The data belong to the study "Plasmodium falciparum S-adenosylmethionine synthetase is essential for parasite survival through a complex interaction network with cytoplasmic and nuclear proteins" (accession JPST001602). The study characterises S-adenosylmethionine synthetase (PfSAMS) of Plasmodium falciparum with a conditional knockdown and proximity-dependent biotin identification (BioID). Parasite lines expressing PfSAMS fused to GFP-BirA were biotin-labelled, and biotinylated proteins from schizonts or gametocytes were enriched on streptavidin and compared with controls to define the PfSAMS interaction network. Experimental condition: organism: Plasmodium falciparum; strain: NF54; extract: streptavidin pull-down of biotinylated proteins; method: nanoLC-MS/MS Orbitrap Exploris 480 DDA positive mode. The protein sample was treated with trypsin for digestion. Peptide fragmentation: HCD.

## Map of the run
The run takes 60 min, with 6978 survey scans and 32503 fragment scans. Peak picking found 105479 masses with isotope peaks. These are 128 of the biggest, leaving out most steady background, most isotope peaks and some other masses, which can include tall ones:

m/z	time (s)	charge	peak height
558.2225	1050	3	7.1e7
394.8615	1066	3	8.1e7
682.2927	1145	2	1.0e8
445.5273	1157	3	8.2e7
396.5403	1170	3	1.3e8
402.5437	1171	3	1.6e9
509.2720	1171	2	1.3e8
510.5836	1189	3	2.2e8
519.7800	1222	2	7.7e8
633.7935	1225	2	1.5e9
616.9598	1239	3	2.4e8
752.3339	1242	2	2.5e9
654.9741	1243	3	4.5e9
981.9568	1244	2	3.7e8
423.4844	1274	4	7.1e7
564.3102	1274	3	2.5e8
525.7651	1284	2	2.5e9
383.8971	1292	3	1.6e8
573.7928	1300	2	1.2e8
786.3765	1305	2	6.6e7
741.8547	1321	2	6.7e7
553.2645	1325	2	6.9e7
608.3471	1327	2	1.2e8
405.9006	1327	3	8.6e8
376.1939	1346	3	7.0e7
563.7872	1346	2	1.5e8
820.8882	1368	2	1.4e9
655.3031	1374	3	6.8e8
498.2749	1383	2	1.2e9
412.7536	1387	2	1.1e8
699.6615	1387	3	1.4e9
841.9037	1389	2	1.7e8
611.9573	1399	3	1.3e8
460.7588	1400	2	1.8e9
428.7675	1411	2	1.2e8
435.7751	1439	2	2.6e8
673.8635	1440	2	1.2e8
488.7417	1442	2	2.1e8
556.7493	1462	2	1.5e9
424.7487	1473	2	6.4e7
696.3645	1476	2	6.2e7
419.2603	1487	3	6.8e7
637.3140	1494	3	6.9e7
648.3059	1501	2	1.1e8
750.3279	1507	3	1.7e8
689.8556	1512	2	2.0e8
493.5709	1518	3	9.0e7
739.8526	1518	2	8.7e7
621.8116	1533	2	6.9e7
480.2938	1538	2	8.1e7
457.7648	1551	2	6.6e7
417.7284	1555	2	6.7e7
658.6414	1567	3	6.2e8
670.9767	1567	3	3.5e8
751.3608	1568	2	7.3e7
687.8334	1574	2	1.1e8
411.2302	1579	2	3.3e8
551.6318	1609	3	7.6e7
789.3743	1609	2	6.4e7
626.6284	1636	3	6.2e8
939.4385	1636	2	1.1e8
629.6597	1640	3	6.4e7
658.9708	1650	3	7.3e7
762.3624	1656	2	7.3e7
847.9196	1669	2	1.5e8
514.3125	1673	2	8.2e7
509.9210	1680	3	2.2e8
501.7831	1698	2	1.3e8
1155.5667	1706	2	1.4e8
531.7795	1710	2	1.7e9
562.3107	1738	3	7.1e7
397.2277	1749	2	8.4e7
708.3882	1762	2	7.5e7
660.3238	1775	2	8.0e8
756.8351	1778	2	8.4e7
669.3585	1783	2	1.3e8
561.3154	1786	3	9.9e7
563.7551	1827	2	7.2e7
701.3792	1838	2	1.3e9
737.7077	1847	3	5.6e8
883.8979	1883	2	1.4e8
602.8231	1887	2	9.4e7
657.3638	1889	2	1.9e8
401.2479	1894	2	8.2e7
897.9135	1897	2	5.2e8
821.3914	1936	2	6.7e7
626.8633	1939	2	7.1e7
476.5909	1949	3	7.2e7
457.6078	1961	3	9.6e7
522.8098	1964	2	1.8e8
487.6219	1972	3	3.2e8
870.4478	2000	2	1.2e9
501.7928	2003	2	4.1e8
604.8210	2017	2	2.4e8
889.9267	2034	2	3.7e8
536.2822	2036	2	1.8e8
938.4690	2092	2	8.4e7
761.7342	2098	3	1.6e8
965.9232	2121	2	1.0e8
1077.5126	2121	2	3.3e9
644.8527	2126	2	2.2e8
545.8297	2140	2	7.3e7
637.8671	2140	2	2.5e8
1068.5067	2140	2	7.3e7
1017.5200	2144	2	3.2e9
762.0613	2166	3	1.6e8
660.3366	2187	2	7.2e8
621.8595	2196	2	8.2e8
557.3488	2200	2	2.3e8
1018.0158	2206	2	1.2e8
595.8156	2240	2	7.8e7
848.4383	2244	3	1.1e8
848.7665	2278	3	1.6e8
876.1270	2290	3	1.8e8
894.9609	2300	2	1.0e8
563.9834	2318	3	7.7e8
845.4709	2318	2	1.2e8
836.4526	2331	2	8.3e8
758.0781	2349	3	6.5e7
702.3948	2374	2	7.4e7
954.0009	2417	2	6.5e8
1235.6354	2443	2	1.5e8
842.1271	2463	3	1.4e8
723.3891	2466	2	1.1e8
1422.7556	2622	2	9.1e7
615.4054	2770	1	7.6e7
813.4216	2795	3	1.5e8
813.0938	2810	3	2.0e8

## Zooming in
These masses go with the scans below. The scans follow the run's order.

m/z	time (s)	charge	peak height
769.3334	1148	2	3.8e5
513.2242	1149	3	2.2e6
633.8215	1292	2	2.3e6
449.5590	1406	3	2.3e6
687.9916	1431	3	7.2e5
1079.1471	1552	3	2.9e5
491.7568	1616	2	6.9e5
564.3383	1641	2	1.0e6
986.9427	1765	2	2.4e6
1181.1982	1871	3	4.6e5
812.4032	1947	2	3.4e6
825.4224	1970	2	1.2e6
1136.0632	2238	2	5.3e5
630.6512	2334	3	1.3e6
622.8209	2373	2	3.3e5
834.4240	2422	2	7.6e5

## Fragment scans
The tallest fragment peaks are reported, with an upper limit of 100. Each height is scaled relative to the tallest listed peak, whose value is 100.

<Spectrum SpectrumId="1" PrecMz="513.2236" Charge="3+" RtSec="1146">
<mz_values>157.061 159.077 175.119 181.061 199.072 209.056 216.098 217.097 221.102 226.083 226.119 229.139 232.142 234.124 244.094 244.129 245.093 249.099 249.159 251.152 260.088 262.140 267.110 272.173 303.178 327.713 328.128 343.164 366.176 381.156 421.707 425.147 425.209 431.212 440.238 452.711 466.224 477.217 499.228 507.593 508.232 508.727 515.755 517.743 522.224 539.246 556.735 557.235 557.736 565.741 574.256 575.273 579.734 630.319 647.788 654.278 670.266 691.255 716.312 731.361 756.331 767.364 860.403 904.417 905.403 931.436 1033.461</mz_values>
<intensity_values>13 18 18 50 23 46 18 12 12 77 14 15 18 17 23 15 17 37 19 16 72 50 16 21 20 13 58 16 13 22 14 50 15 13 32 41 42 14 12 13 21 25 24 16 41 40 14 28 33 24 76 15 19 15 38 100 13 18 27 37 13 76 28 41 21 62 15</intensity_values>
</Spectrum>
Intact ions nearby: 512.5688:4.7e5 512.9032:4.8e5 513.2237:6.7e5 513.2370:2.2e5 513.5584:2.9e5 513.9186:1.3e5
Peaks accounted for: 262.140 y2, 425.209 y3, 539.246 y4, 654.278 y5, 767.364 y6, 904.417 y7, 452.711 y7 2+, 1033.461 y8, 574.256 y9 2+, 647.788 y10 2+, 244.094 b2, 557.235 b9 2+, 244.129 y2-H2O, 522.224 y4-NH3, 508.232 y8-H2O 2+, 508.727 y8-NH3 2+, 565.741 y9-NH3 2+, 226.083 b2-H2O, 216.098 a2, 249.099 int(EH-H2O), 251.152 int(HI), 267.110 int(EH), 343.164 int(IDN), 366.176 int(HID), 557.736 b9 2+ iso1
Matches:
* ENFNEHIDNYDK, 0.99

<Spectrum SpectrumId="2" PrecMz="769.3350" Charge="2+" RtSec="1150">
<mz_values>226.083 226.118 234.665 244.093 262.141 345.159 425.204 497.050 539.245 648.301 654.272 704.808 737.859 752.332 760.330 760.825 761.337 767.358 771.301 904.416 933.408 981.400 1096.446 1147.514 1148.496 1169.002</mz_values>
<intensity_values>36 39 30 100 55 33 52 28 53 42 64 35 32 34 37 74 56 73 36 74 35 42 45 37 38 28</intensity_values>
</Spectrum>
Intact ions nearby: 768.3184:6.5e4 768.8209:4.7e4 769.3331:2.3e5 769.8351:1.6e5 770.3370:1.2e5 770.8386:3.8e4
Same neutral mass as scan 1, at another charge and at about the same time. Recurring here: scan 1's b2, y2, y3, y4, y5, y6 and y7.
Peaks accounted for: 262.141 y2, 425.204 y3, 539.245 y4, 654.272 y5, 767.358 y6, 904.416 y7, 1147.514 y9, 704.808 y11 2+, 244.093 b2, 771.301 b6, 226.083 b2-H2O, 981.400 b8-H2O, 1096.446 b9-NH3, 760.330 parent-H2O 2+, 760.825 parent-NH3 2+
Matches:
* ENFNEHIDNYDK, 0.99

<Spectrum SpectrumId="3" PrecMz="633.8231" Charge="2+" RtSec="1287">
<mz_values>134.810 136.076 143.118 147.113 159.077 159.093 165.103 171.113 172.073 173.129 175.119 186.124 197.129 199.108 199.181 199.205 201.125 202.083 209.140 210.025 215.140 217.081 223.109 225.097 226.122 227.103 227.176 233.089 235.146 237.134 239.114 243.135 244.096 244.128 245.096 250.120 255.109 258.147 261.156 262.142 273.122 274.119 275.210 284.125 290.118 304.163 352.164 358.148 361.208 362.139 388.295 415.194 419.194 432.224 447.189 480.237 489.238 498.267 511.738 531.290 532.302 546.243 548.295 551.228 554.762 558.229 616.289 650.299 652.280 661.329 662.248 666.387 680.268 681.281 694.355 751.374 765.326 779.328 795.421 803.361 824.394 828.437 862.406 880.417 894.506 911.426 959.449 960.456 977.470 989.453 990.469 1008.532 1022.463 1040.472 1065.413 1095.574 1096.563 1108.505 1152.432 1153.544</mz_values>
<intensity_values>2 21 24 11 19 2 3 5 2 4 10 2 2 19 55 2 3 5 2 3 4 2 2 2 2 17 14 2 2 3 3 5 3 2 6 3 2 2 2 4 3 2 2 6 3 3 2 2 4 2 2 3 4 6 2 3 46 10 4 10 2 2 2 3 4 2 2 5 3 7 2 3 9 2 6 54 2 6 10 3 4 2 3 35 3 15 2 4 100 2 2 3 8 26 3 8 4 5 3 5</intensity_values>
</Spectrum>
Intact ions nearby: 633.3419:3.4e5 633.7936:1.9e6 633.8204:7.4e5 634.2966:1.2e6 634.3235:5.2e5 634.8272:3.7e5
Peaks accounted for: 147.113 y1, 262.142 y2, 361.208 y3, 498.267 y4, 661.329 y5, 824.394 y6, 911.426 y7, 1040.472 y8, 1153.544 y9, 227.176 b2, 244.128 y2-H2O, 1022.463 y8-H2O, 511.738 y8-H2O 2+, 751.374 b6-H2O, 199.181 a2, 352.164 int(HVD), 551.228 int(SYYH), 136.076 Y immonium
Matches:
* LIESYYHVDK, 0.99
Probably mixed in: SAMPEGYVQER [z=2] - 159.077 b2, 175.119 y1, 290.118 b3, 304.163 y2, 432.224 y3, 531.290 y4, 694.355 y5, 880.417 y7, 977.470 y8, 1108.505 y9

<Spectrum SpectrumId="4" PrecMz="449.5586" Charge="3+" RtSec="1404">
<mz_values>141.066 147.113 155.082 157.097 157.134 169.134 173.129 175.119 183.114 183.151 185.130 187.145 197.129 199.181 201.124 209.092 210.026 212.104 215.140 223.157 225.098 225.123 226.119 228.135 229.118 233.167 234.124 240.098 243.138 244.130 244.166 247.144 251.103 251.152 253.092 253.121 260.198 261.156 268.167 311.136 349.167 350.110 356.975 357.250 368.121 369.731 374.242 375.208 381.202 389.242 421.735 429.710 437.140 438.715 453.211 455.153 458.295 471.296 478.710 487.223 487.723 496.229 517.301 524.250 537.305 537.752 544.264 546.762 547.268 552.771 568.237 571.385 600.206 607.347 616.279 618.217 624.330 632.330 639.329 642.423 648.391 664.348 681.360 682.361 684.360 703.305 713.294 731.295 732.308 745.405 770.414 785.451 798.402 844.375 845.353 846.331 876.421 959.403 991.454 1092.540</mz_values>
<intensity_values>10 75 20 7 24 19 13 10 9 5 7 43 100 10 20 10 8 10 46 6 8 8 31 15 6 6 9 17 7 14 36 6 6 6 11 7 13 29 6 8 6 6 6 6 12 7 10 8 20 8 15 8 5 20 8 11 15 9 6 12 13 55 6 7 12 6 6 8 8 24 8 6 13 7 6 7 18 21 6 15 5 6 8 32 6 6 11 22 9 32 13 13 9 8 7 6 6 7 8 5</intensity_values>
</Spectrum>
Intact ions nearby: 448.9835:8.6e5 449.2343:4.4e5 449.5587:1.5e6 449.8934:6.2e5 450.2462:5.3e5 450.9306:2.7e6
Peaks accounted for: 147.113 y1, 261.156 y2, 374.242 y3, 537.305 y4, 624.330 y5, 381.202 y6 2+, 876.421 y7, 438.715 y7 2+, 991.454 y8, 496.229 y8 2+, 552.771 y9 2+, 243.138 b2, 487.223 b8 2+, 244.130 y2-NH3, 429.710 y7-H2O 2+, 487.723 y8-NH3 2+, 544.264 y9-NH3 2+, 225.123 b2-H2O, 215.140 a2, 368.121 int(DDH), 455.153 int(DDHS)
Matches:
* ELLDDHSYLNK, 0.99

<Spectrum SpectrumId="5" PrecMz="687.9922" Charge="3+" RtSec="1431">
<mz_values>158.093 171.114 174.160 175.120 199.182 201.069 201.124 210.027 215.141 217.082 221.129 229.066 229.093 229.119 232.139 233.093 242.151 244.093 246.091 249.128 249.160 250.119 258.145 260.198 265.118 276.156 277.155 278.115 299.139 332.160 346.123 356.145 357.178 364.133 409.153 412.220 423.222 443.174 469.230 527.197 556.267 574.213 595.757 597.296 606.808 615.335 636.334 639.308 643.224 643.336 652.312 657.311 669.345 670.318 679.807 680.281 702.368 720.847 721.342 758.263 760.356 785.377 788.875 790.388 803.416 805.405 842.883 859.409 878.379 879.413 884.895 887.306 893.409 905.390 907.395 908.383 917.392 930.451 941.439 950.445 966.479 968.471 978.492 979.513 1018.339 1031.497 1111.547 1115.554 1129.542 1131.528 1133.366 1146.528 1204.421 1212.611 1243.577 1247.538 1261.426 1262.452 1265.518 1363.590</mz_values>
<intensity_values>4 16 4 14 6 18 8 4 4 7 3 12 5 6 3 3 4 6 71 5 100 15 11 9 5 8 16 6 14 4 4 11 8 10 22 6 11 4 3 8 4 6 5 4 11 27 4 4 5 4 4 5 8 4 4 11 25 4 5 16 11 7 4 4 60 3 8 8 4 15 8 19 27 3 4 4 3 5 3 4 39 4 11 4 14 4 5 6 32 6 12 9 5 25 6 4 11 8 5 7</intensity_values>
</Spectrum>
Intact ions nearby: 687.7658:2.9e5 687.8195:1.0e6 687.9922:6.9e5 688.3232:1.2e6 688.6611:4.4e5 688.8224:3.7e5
Peaks accounted for: 276.156 y2, 423.222 y3, 636.334 y5, 879.413 y7, 978.492 y8, 1115.554 y9, 1212.611 y10, 606.808 y10 2+, 720.847 y12 2+, 785.377 y13 2+, 842.883 y14 2+, 893.409 y15 2+, 277.155 b2, 258.145 y2-H2O, 941.439 y16-NH3 2+, 884.895 b15-H2O 2+, 249.160 a2, 346.123 int(TDE), 721.342 y12 2+ iso1
Matches:
* YITDENNPHVNENVFEK, 0.99
Probably mixed in: MNYYTSPEEIK [z=2] - 246.091 b2, 260.198 y2, 409.153 b3, 615.335 y5, 702.368 y6, 803.416 y7, 966.479 y8, 1129.542 y9

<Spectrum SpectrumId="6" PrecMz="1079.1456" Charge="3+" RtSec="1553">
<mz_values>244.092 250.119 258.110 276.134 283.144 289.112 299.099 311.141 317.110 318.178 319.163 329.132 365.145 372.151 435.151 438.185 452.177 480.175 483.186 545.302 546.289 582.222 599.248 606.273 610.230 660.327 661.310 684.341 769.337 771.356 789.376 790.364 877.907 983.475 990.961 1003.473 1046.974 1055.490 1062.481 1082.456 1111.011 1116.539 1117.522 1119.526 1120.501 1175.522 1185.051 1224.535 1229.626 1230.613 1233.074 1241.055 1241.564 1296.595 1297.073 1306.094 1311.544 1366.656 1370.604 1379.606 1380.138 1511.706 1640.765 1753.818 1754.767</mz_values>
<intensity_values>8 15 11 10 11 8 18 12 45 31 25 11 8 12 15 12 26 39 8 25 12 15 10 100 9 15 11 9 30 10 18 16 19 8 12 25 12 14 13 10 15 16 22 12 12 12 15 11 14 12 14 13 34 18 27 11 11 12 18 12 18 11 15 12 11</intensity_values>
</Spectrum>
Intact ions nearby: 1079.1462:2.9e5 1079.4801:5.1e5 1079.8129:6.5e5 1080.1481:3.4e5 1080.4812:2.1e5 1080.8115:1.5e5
Peaks accounted for: 318.178 y3, 545.302 y5, 660.327 y6, 789.376 y7, 1116.539 y10, 1229.626 y11, 1366.656 y12, 1753.818 y16, 990.961 y18 2+, 1055.490 y19 2+, 1119.526 y20 2+, 1241.055 y22 2+, 317.110 b3, 480.175 b4, 771.356 y7-H2O, 1046.974 y19-NH3 2+, 1111.011 y20-NH3 2+, 1175.522 y21-NH3 2+, 1296.595 y23-NH3 2+, 299.099 b3-H2O, 289.112 a3, 452.177 a4, 365.145 int(SNY), 372.151 int(QNE), 1241.564 y22 2+ iso1
Matches:
* DSNYFQNEQENINESGHINNVEDNINGK, 0.99

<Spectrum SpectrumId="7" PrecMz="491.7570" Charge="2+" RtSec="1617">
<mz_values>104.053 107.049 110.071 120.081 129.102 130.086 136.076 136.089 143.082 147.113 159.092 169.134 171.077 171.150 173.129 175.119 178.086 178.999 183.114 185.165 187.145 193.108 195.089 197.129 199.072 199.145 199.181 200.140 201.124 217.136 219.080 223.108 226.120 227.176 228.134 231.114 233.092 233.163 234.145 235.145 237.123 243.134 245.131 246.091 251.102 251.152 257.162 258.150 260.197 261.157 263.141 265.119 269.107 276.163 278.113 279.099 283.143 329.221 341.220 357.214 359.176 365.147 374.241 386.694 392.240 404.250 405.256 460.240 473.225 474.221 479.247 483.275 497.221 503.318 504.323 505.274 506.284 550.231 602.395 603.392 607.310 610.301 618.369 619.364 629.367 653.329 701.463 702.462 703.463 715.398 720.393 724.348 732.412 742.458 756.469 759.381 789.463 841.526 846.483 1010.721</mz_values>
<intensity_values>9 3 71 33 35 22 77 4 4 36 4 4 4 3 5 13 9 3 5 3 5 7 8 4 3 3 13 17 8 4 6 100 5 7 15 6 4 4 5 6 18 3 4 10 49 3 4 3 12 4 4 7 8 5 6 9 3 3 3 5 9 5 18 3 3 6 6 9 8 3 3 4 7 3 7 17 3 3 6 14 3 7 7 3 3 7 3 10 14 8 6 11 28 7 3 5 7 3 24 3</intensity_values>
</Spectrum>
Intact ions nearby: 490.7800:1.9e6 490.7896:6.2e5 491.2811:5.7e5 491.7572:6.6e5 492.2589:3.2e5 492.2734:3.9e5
Peaks accounted for: 147.113 y1, 260.197 y2, 374.241 y3, 505.274 y4, 618.369 y5, 732.412 y6, 251.102 b2, 365.147 b3, 129.102 y1-H2O, 130.086 y1-NH3, 357.214 y3-NH3, 233.092 b2-H2O, 223.108 a2, 359.176 int(NIM), 104.053 M immonium, 136.076 Y immonium
Matches:
* SYNIMNIK, 0.99

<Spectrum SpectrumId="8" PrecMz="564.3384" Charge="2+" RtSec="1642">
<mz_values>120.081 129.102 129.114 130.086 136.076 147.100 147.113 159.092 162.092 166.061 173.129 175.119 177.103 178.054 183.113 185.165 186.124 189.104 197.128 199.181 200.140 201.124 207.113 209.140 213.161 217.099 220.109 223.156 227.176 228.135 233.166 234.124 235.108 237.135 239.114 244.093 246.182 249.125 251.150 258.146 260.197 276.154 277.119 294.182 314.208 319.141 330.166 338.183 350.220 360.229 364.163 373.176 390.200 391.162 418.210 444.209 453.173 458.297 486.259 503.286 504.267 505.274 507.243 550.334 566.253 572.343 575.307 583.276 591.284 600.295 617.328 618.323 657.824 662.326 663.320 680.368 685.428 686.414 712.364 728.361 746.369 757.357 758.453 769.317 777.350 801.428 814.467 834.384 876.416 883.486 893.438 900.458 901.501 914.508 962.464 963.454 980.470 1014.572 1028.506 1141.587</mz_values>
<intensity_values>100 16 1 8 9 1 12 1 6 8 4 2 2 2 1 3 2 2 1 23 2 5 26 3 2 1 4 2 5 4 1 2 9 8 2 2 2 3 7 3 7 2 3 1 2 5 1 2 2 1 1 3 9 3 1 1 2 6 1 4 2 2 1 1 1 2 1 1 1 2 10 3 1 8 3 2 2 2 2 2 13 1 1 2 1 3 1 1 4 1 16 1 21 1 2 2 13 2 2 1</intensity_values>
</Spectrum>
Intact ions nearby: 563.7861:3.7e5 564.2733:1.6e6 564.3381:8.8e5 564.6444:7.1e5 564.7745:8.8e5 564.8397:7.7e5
Peaks accounted for: 147.113 y1, 260.197 y2, 458.297 y4, 572.343 y5, 685.428 y6, 814.467 y7, 901.501 y8, 227.176 b2, 314.208 b3, 129.102 y1-H2O, 130.086 y1-NH3, 883.486 y8-H2O, 199.181 a2
Matches:
* IISELNPTLK, 0.99
Probably mixed in: VHTVLISTQHAEDIK [z=3] - 237.135 b2, 338.183 b3, 504.267 y4, 550.334 b5, 575.307 y5, 712.364 y6, 1028.506 y9, 1141.587 y10

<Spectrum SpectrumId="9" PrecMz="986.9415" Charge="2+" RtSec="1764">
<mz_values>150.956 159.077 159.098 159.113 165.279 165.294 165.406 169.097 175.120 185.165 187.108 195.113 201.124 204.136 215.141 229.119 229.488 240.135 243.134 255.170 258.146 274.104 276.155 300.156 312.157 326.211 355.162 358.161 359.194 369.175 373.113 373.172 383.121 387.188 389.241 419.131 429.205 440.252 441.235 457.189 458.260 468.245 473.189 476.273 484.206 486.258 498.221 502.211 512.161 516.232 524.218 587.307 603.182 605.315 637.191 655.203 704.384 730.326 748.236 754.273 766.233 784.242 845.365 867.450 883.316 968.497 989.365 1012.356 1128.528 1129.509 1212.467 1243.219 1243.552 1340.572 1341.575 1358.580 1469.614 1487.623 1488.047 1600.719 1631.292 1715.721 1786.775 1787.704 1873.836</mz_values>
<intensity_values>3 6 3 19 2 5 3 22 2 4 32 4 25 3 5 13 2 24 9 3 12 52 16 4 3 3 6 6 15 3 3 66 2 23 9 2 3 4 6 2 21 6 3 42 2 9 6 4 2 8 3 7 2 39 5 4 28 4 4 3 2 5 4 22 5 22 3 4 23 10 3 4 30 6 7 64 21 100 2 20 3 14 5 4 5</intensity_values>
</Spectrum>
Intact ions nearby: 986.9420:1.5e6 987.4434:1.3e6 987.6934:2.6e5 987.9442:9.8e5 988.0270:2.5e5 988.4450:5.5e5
Peaks accounted for: 276.155 y2, 389.241 y3, 476.273 y4, 605.315 y5, 704.384 y6, 867.450 y7, 968.497 y8, 1128.528 y9, 1243.552 y10, 1358.580 y11, 1487.623 y12, 1600.719 y13, 1715.721 y14, 1786.775 y15, 187.108 b2, 258.146 b3, 373.172 b4, 486.258 b5, 730.326 b7, 458.260 y4-H2O, 587.307 y5-H2O, 1340.572 y11-H2O, 1469.614 y12-H2O, 169.097 b2-H2O, 240.135 b3-H2O, 355.162 b4-H2O, 468.245 b5-H2O, 159.113 a2, 159.077 int(SA), 201.124 int(SL), 215.141 int(IE-CO), 229.119 int(DI), 243.134 int(IE), 274.104 int(SAD), 300.156 int(ADI), 358.161 int(DIE), 387.188 int(SADI), 473.189 int(DIED), 524.218 int(C[Carbamidomethyl]TYV), 1341.575 y11-H2O iso1
Matches:
* VSADIEDDC[Carbamidomethyl]TYVESLEK, 0.99

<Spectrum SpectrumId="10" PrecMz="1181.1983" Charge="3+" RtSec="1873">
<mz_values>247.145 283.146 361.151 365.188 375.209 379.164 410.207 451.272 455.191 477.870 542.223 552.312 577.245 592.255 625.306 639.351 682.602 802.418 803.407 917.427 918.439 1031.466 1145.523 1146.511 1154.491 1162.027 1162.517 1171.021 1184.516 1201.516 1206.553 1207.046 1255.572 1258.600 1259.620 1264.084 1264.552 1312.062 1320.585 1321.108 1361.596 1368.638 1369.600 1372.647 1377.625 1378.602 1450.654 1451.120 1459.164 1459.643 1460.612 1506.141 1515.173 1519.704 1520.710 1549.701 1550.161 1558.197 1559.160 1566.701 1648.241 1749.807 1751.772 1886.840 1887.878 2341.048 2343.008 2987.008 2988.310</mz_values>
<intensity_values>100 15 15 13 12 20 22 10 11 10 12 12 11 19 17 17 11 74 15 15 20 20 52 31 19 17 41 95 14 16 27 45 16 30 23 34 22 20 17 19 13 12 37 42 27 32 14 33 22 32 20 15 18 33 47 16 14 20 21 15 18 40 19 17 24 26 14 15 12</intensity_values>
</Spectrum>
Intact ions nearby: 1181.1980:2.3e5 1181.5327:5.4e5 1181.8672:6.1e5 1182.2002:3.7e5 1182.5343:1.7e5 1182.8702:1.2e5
Peaks accounted for: 451.272 y3, 552.312 y4, 639.351 y5, 802.418 y6, 917.427 y7, 1031.466 y8, 1145.523 y9, 1258.600 y10, 1372.647 y11, 1519.704 y12, 1749.807 y14, 1886.840 y15, 2341.048 y19, 1171.021 y19 2+, 1206.553 y20 2+, 1320.585 y22 2+, 1377.625 y23 2+, 1459.164 y24 2+, 1566.701 y26 2+, 1648.241 y27 2+, 247.145 b2, 410.207 b3, 625.306 b5, 1201.516 b10, 1162.027 y19-H2O 2+, 1162.517 y19-NH3 2+, 1312.062 y22-NH3 2+, 1450.654 y24-NH3 2+, 1558.197 y26-NH3 2+, 1184.516 b10-NH3, 1361.596 b23-H2O 2+, 361.151 int(YSQ-H2O), 379.164 int(YSQ), 455.191 int(PNNE), 542.223 int(YSQY), 1207.046 y20 2+ iso1, 1520.710 y12 iso1
Matches:
* VFYSQYNNNAPNNEHTEFNLNNDYSTYIR, 0.99

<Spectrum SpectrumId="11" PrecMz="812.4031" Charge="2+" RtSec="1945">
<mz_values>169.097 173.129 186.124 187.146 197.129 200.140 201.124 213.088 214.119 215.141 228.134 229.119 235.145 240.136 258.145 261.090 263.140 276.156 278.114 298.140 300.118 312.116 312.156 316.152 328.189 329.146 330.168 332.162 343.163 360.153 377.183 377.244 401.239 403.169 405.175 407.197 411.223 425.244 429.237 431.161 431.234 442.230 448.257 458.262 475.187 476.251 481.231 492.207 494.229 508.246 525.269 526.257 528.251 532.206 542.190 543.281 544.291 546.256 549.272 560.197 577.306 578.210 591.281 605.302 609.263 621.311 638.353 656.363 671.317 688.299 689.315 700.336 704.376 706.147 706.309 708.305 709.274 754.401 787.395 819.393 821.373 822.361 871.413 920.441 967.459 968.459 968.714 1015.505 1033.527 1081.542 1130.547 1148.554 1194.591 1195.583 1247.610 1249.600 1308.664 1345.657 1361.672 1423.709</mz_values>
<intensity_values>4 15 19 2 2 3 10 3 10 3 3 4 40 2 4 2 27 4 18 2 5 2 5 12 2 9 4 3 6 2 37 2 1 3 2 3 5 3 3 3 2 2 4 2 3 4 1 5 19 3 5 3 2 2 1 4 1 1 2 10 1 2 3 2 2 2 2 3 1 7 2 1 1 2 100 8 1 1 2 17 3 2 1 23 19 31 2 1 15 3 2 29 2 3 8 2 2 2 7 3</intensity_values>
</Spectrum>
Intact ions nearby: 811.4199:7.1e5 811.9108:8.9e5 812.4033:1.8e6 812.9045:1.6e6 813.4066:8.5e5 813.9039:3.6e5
Peaks accounted for: 276.156 y2, 407.197 y3, 494.229 y4, 609.263 y5, 706.309 y6, 819.393 y7, 920.441 y8, 1033.527 y9, 1148.554 y10, 1361.672 y12, 263.140 b2, 377.183 b3, 476.251 b4, 591.281 b5, 258.145 y2-H2O, 688.299 y6-H2O, 1130.547 y10-H2O, 360.153 b3-NH3, 787.395 b7-H2O, 235.145 a2, 448.257 a4, 186.124 int(NV-CO), 187.146 int(LT-CO), 197.129 int(LT-H2O), 201.124 int(DL-CO), 213.088 int(PD), 214.119 int(NV), 215.141 int(LT), 229.119 int(DL), 261.090 int(ME), 278.114 int(YN), 300.118 int(PDS), 312.156 int(DLT-H2O), 328.189 int(VDL), 329.146 int(NVD), 330.168 int(DLT), 429.237 int(VDLT), 431.161 int(PDSM), 442.230 int(NVDL), 492.207 int(YNVD)
Matches:
* VYNVDLTIPDSMEK, 0.99

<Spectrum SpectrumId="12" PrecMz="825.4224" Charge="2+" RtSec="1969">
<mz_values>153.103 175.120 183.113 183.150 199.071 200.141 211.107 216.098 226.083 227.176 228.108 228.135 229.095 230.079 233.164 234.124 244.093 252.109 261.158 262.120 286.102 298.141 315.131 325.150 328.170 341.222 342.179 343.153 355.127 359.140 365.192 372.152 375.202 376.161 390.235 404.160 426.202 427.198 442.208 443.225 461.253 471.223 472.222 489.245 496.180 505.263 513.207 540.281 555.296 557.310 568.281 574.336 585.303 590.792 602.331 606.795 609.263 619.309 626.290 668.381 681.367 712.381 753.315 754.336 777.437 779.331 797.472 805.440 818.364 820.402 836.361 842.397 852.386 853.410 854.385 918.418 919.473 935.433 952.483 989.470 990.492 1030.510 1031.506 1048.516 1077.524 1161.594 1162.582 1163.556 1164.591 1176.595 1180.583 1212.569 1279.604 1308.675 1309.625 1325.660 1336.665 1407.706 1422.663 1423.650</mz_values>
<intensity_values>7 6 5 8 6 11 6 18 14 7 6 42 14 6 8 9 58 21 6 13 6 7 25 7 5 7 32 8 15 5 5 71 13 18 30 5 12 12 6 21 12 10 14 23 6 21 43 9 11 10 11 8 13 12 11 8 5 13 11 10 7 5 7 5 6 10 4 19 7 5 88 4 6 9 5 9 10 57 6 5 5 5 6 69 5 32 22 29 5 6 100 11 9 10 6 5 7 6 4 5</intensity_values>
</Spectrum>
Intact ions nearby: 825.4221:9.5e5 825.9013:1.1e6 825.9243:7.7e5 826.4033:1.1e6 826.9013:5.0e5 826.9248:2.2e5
Peaks accounted for: 390.235 y4, 505.263 y5, 619.309 y6, 779.331 y7, 836.361 y8, 935.433 y9, 1048.516 y10, 1161.594 y11, 1308.675 y12, 228.135 b2, 342.179 b3, 489.245 b4, 602.331 b5, 1030.510 y10-H2O, 211.107 b2-NH3, 325.150 b3-NH3, 472.222 b4-NH3, 585.303 b5-NH3, 200.141 a2, 461.253 a4, 574.336 a5, 375.202 int(NFL), 376.161 int(NNF), 1031.506 y10-H2O iso1
Matches:
* LNNFLLVGC[Carbamidomethyl]NN[Deamidated]GSVK, 0.99

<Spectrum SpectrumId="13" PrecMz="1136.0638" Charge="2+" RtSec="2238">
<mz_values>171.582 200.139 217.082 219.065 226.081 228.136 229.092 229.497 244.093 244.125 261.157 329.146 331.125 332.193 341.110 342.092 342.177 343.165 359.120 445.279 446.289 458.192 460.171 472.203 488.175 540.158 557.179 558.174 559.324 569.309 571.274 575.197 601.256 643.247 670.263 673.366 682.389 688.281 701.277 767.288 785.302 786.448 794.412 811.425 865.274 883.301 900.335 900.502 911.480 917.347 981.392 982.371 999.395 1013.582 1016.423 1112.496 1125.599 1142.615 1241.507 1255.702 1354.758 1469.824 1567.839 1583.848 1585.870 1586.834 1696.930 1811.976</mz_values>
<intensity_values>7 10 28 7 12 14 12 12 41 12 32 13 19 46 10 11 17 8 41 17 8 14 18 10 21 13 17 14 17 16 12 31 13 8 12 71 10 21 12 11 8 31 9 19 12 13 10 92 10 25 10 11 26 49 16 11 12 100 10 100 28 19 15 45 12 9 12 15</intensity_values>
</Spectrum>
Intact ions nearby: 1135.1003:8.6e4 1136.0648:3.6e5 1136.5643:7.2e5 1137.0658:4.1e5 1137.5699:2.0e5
Peaks accounted for: 261.157 y2, 332.193 y3, 445.279 y4, 559.324 y5, 673.366 y6, 786.448 y7, 900.502 y8, 1013.582 y9, 1142.615 y10, 1255.702 y11, 1354.758 y12, 1469.824 y13, 1583.848 y14, 1696.930 y15, 1811.976 y16, 217.082 b2, 331.125 b3, 460.171 b4, 575.197 b5, 688.281 b6, 917.347 b8, 1016.423 b9, 244.125 y2-NH3, 1125.599 y10-NH3, 557.179 b5-H2O, 558.174 b5-NH3, 670.263 b6-H2O, 785.302 b7-NH3, 900.335 b8-NH3, 999.395 b9-NH3, 1112.496 b10-NH3, 1241.507 b11-NH3, 200.139 int(LN-CO), 226.081 int(EN-H2O), 228.136 int(LN), 244.093 int(EN), 329.146 int(NDV), 341.110 int(NED-H2O), 342.177 int(NIN), 343.165 int(DLN), 359.120 int(NED), 458.192 int(DLND), 472.203 int(NEDL)
Matches:
* SENEDLNDVIEININNIANK, 0.99

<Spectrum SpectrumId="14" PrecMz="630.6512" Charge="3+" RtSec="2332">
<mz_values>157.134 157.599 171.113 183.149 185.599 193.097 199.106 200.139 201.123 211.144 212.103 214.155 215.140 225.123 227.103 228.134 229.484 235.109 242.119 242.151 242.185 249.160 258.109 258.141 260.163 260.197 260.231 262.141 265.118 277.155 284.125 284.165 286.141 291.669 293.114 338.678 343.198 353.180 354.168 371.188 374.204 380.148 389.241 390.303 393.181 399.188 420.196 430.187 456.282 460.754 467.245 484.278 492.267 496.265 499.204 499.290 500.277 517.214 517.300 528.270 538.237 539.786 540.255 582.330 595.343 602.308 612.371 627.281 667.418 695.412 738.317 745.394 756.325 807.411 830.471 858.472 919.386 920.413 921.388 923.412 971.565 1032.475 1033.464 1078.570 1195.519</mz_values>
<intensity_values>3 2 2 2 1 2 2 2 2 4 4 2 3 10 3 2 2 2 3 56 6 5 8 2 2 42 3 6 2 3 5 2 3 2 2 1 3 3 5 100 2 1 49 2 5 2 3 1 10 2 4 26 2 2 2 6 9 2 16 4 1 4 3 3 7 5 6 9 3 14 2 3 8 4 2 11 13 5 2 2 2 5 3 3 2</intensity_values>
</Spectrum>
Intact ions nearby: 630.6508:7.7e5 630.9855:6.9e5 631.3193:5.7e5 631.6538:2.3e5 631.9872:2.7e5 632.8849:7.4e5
Peaks accounted for: 262.141 y2, 393.181 y3, 540.255 y4, 627.281 y5, 756.325 y6, 919.386 y7, 1032.475 y8, 1195.519 y9, 258.141 b2, 582.330 b5, 291.669 b5 2+, 695.412 b6, 858.472 b7, 971.565 b8, 738.317 y6-H2O, 667.418 a6
Matches:
* KENIPLYLYESFMDK, 0.90

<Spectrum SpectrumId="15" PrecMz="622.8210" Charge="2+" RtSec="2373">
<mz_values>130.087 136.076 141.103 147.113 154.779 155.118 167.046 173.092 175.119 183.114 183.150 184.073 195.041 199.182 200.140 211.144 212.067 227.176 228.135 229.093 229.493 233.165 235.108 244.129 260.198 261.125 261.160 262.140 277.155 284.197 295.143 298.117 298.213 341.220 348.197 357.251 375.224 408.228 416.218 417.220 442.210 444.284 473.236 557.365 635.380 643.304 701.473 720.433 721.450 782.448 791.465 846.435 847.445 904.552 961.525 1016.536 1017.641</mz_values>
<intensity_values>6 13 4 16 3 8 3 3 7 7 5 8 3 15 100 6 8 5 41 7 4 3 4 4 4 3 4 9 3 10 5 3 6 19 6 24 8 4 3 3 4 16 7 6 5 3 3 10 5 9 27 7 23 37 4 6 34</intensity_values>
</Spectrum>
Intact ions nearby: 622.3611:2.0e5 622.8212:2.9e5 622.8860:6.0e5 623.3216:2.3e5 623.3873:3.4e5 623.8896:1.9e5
Peaks accounted for: 147.113 y1, 262.140 y2, 375.224 y3, 635.380 y5, 782.448 y6, 229.093 b2, 130.087 y1-NH3, 244.129 y2-H2O, 212.067 b2-NH3, 298.117 b3-H2O
Matches:
* NNSFFFLIDK, 0.90
Probably mixed in: NIIIAYLSPIK [z=2] - 228.135 b2, 260.198 y2, 341.220 b3, 357.251 y3, 444.284 y4, 557.365 y5, 720.433 y6, 791.465 y7, 904.552 y8, 1017.641 y9

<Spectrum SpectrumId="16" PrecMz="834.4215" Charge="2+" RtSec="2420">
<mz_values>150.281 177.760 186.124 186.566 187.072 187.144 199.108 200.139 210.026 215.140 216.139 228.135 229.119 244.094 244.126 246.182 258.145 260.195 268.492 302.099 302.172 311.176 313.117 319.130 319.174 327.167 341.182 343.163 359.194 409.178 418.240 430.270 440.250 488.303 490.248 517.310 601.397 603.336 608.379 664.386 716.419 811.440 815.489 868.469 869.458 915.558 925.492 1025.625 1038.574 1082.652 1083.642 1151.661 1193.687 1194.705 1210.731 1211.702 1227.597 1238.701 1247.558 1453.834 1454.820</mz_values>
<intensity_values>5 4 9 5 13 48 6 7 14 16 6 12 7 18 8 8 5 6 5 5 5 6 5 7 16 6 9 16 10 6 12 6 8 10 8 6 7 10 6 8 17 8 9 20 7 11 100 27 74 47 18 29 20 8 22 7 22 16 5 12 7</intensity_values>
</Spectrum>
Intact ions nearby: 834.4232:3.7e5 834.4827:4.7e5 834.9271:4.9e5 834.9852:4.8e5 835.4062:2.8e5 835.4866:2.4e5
Peaks accounted for: 319.174 y3, 418.240 y4, 517.310 y5, 664.386 y6, 811.440 y7, 868.469 y8, 925.492 y9, 1038.574 y10, 1151.661 y11, 1238.701 y12, 187.072 b2, 302.099 b3, 228.135 int(LGG)
Matches:
* GEDQSLLGGFFVVSGR, 0.90
Probably mixed in: TISGVQGPLVIIEDVK [z=2] - 215.140 b2, 246.182 y2, 302.172 b3, 359.194 b4, 603.336 y5, 716.419 y6, 815.489 y7, 1025.625 y9, 1082.652 y10, 1453.834 y14

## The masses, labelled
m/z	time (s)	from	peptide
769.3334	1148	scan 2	ENFNEHIDNYDK
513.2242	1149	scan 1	ENFNEHIDNYDK
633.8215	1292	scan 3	LIESYYHVDK
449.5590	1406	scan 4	ELLDDHSYLNK
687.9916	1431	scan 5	YITDENNPHVNENVFEK
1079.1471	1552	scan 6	DSNYFQNEQENINESGHINNVEDNINGK
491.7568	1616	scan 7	SYNIMNIK
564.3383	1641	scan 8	IISELNPTLK
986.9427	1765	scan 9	VSADIEDDC[Carbamidomethyl]TYVESLEK
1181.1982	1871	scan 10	VFYSQYNNNAPNNEHTEFNLNNDYSTYIR
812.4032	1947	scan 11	VYNVDLTIPDSMEK
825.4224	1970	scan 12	LNNFLLVGC[Carbamidomethyl]NN[Deamidated]GSVK
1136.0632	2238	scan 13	SENEDLNDVIEININNIANK
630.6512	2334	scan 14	KENIPLYLYESFMDK
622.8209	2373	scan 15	NNSFFFLIDK
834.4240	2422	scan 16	GEDQSLLGGFFVVSGR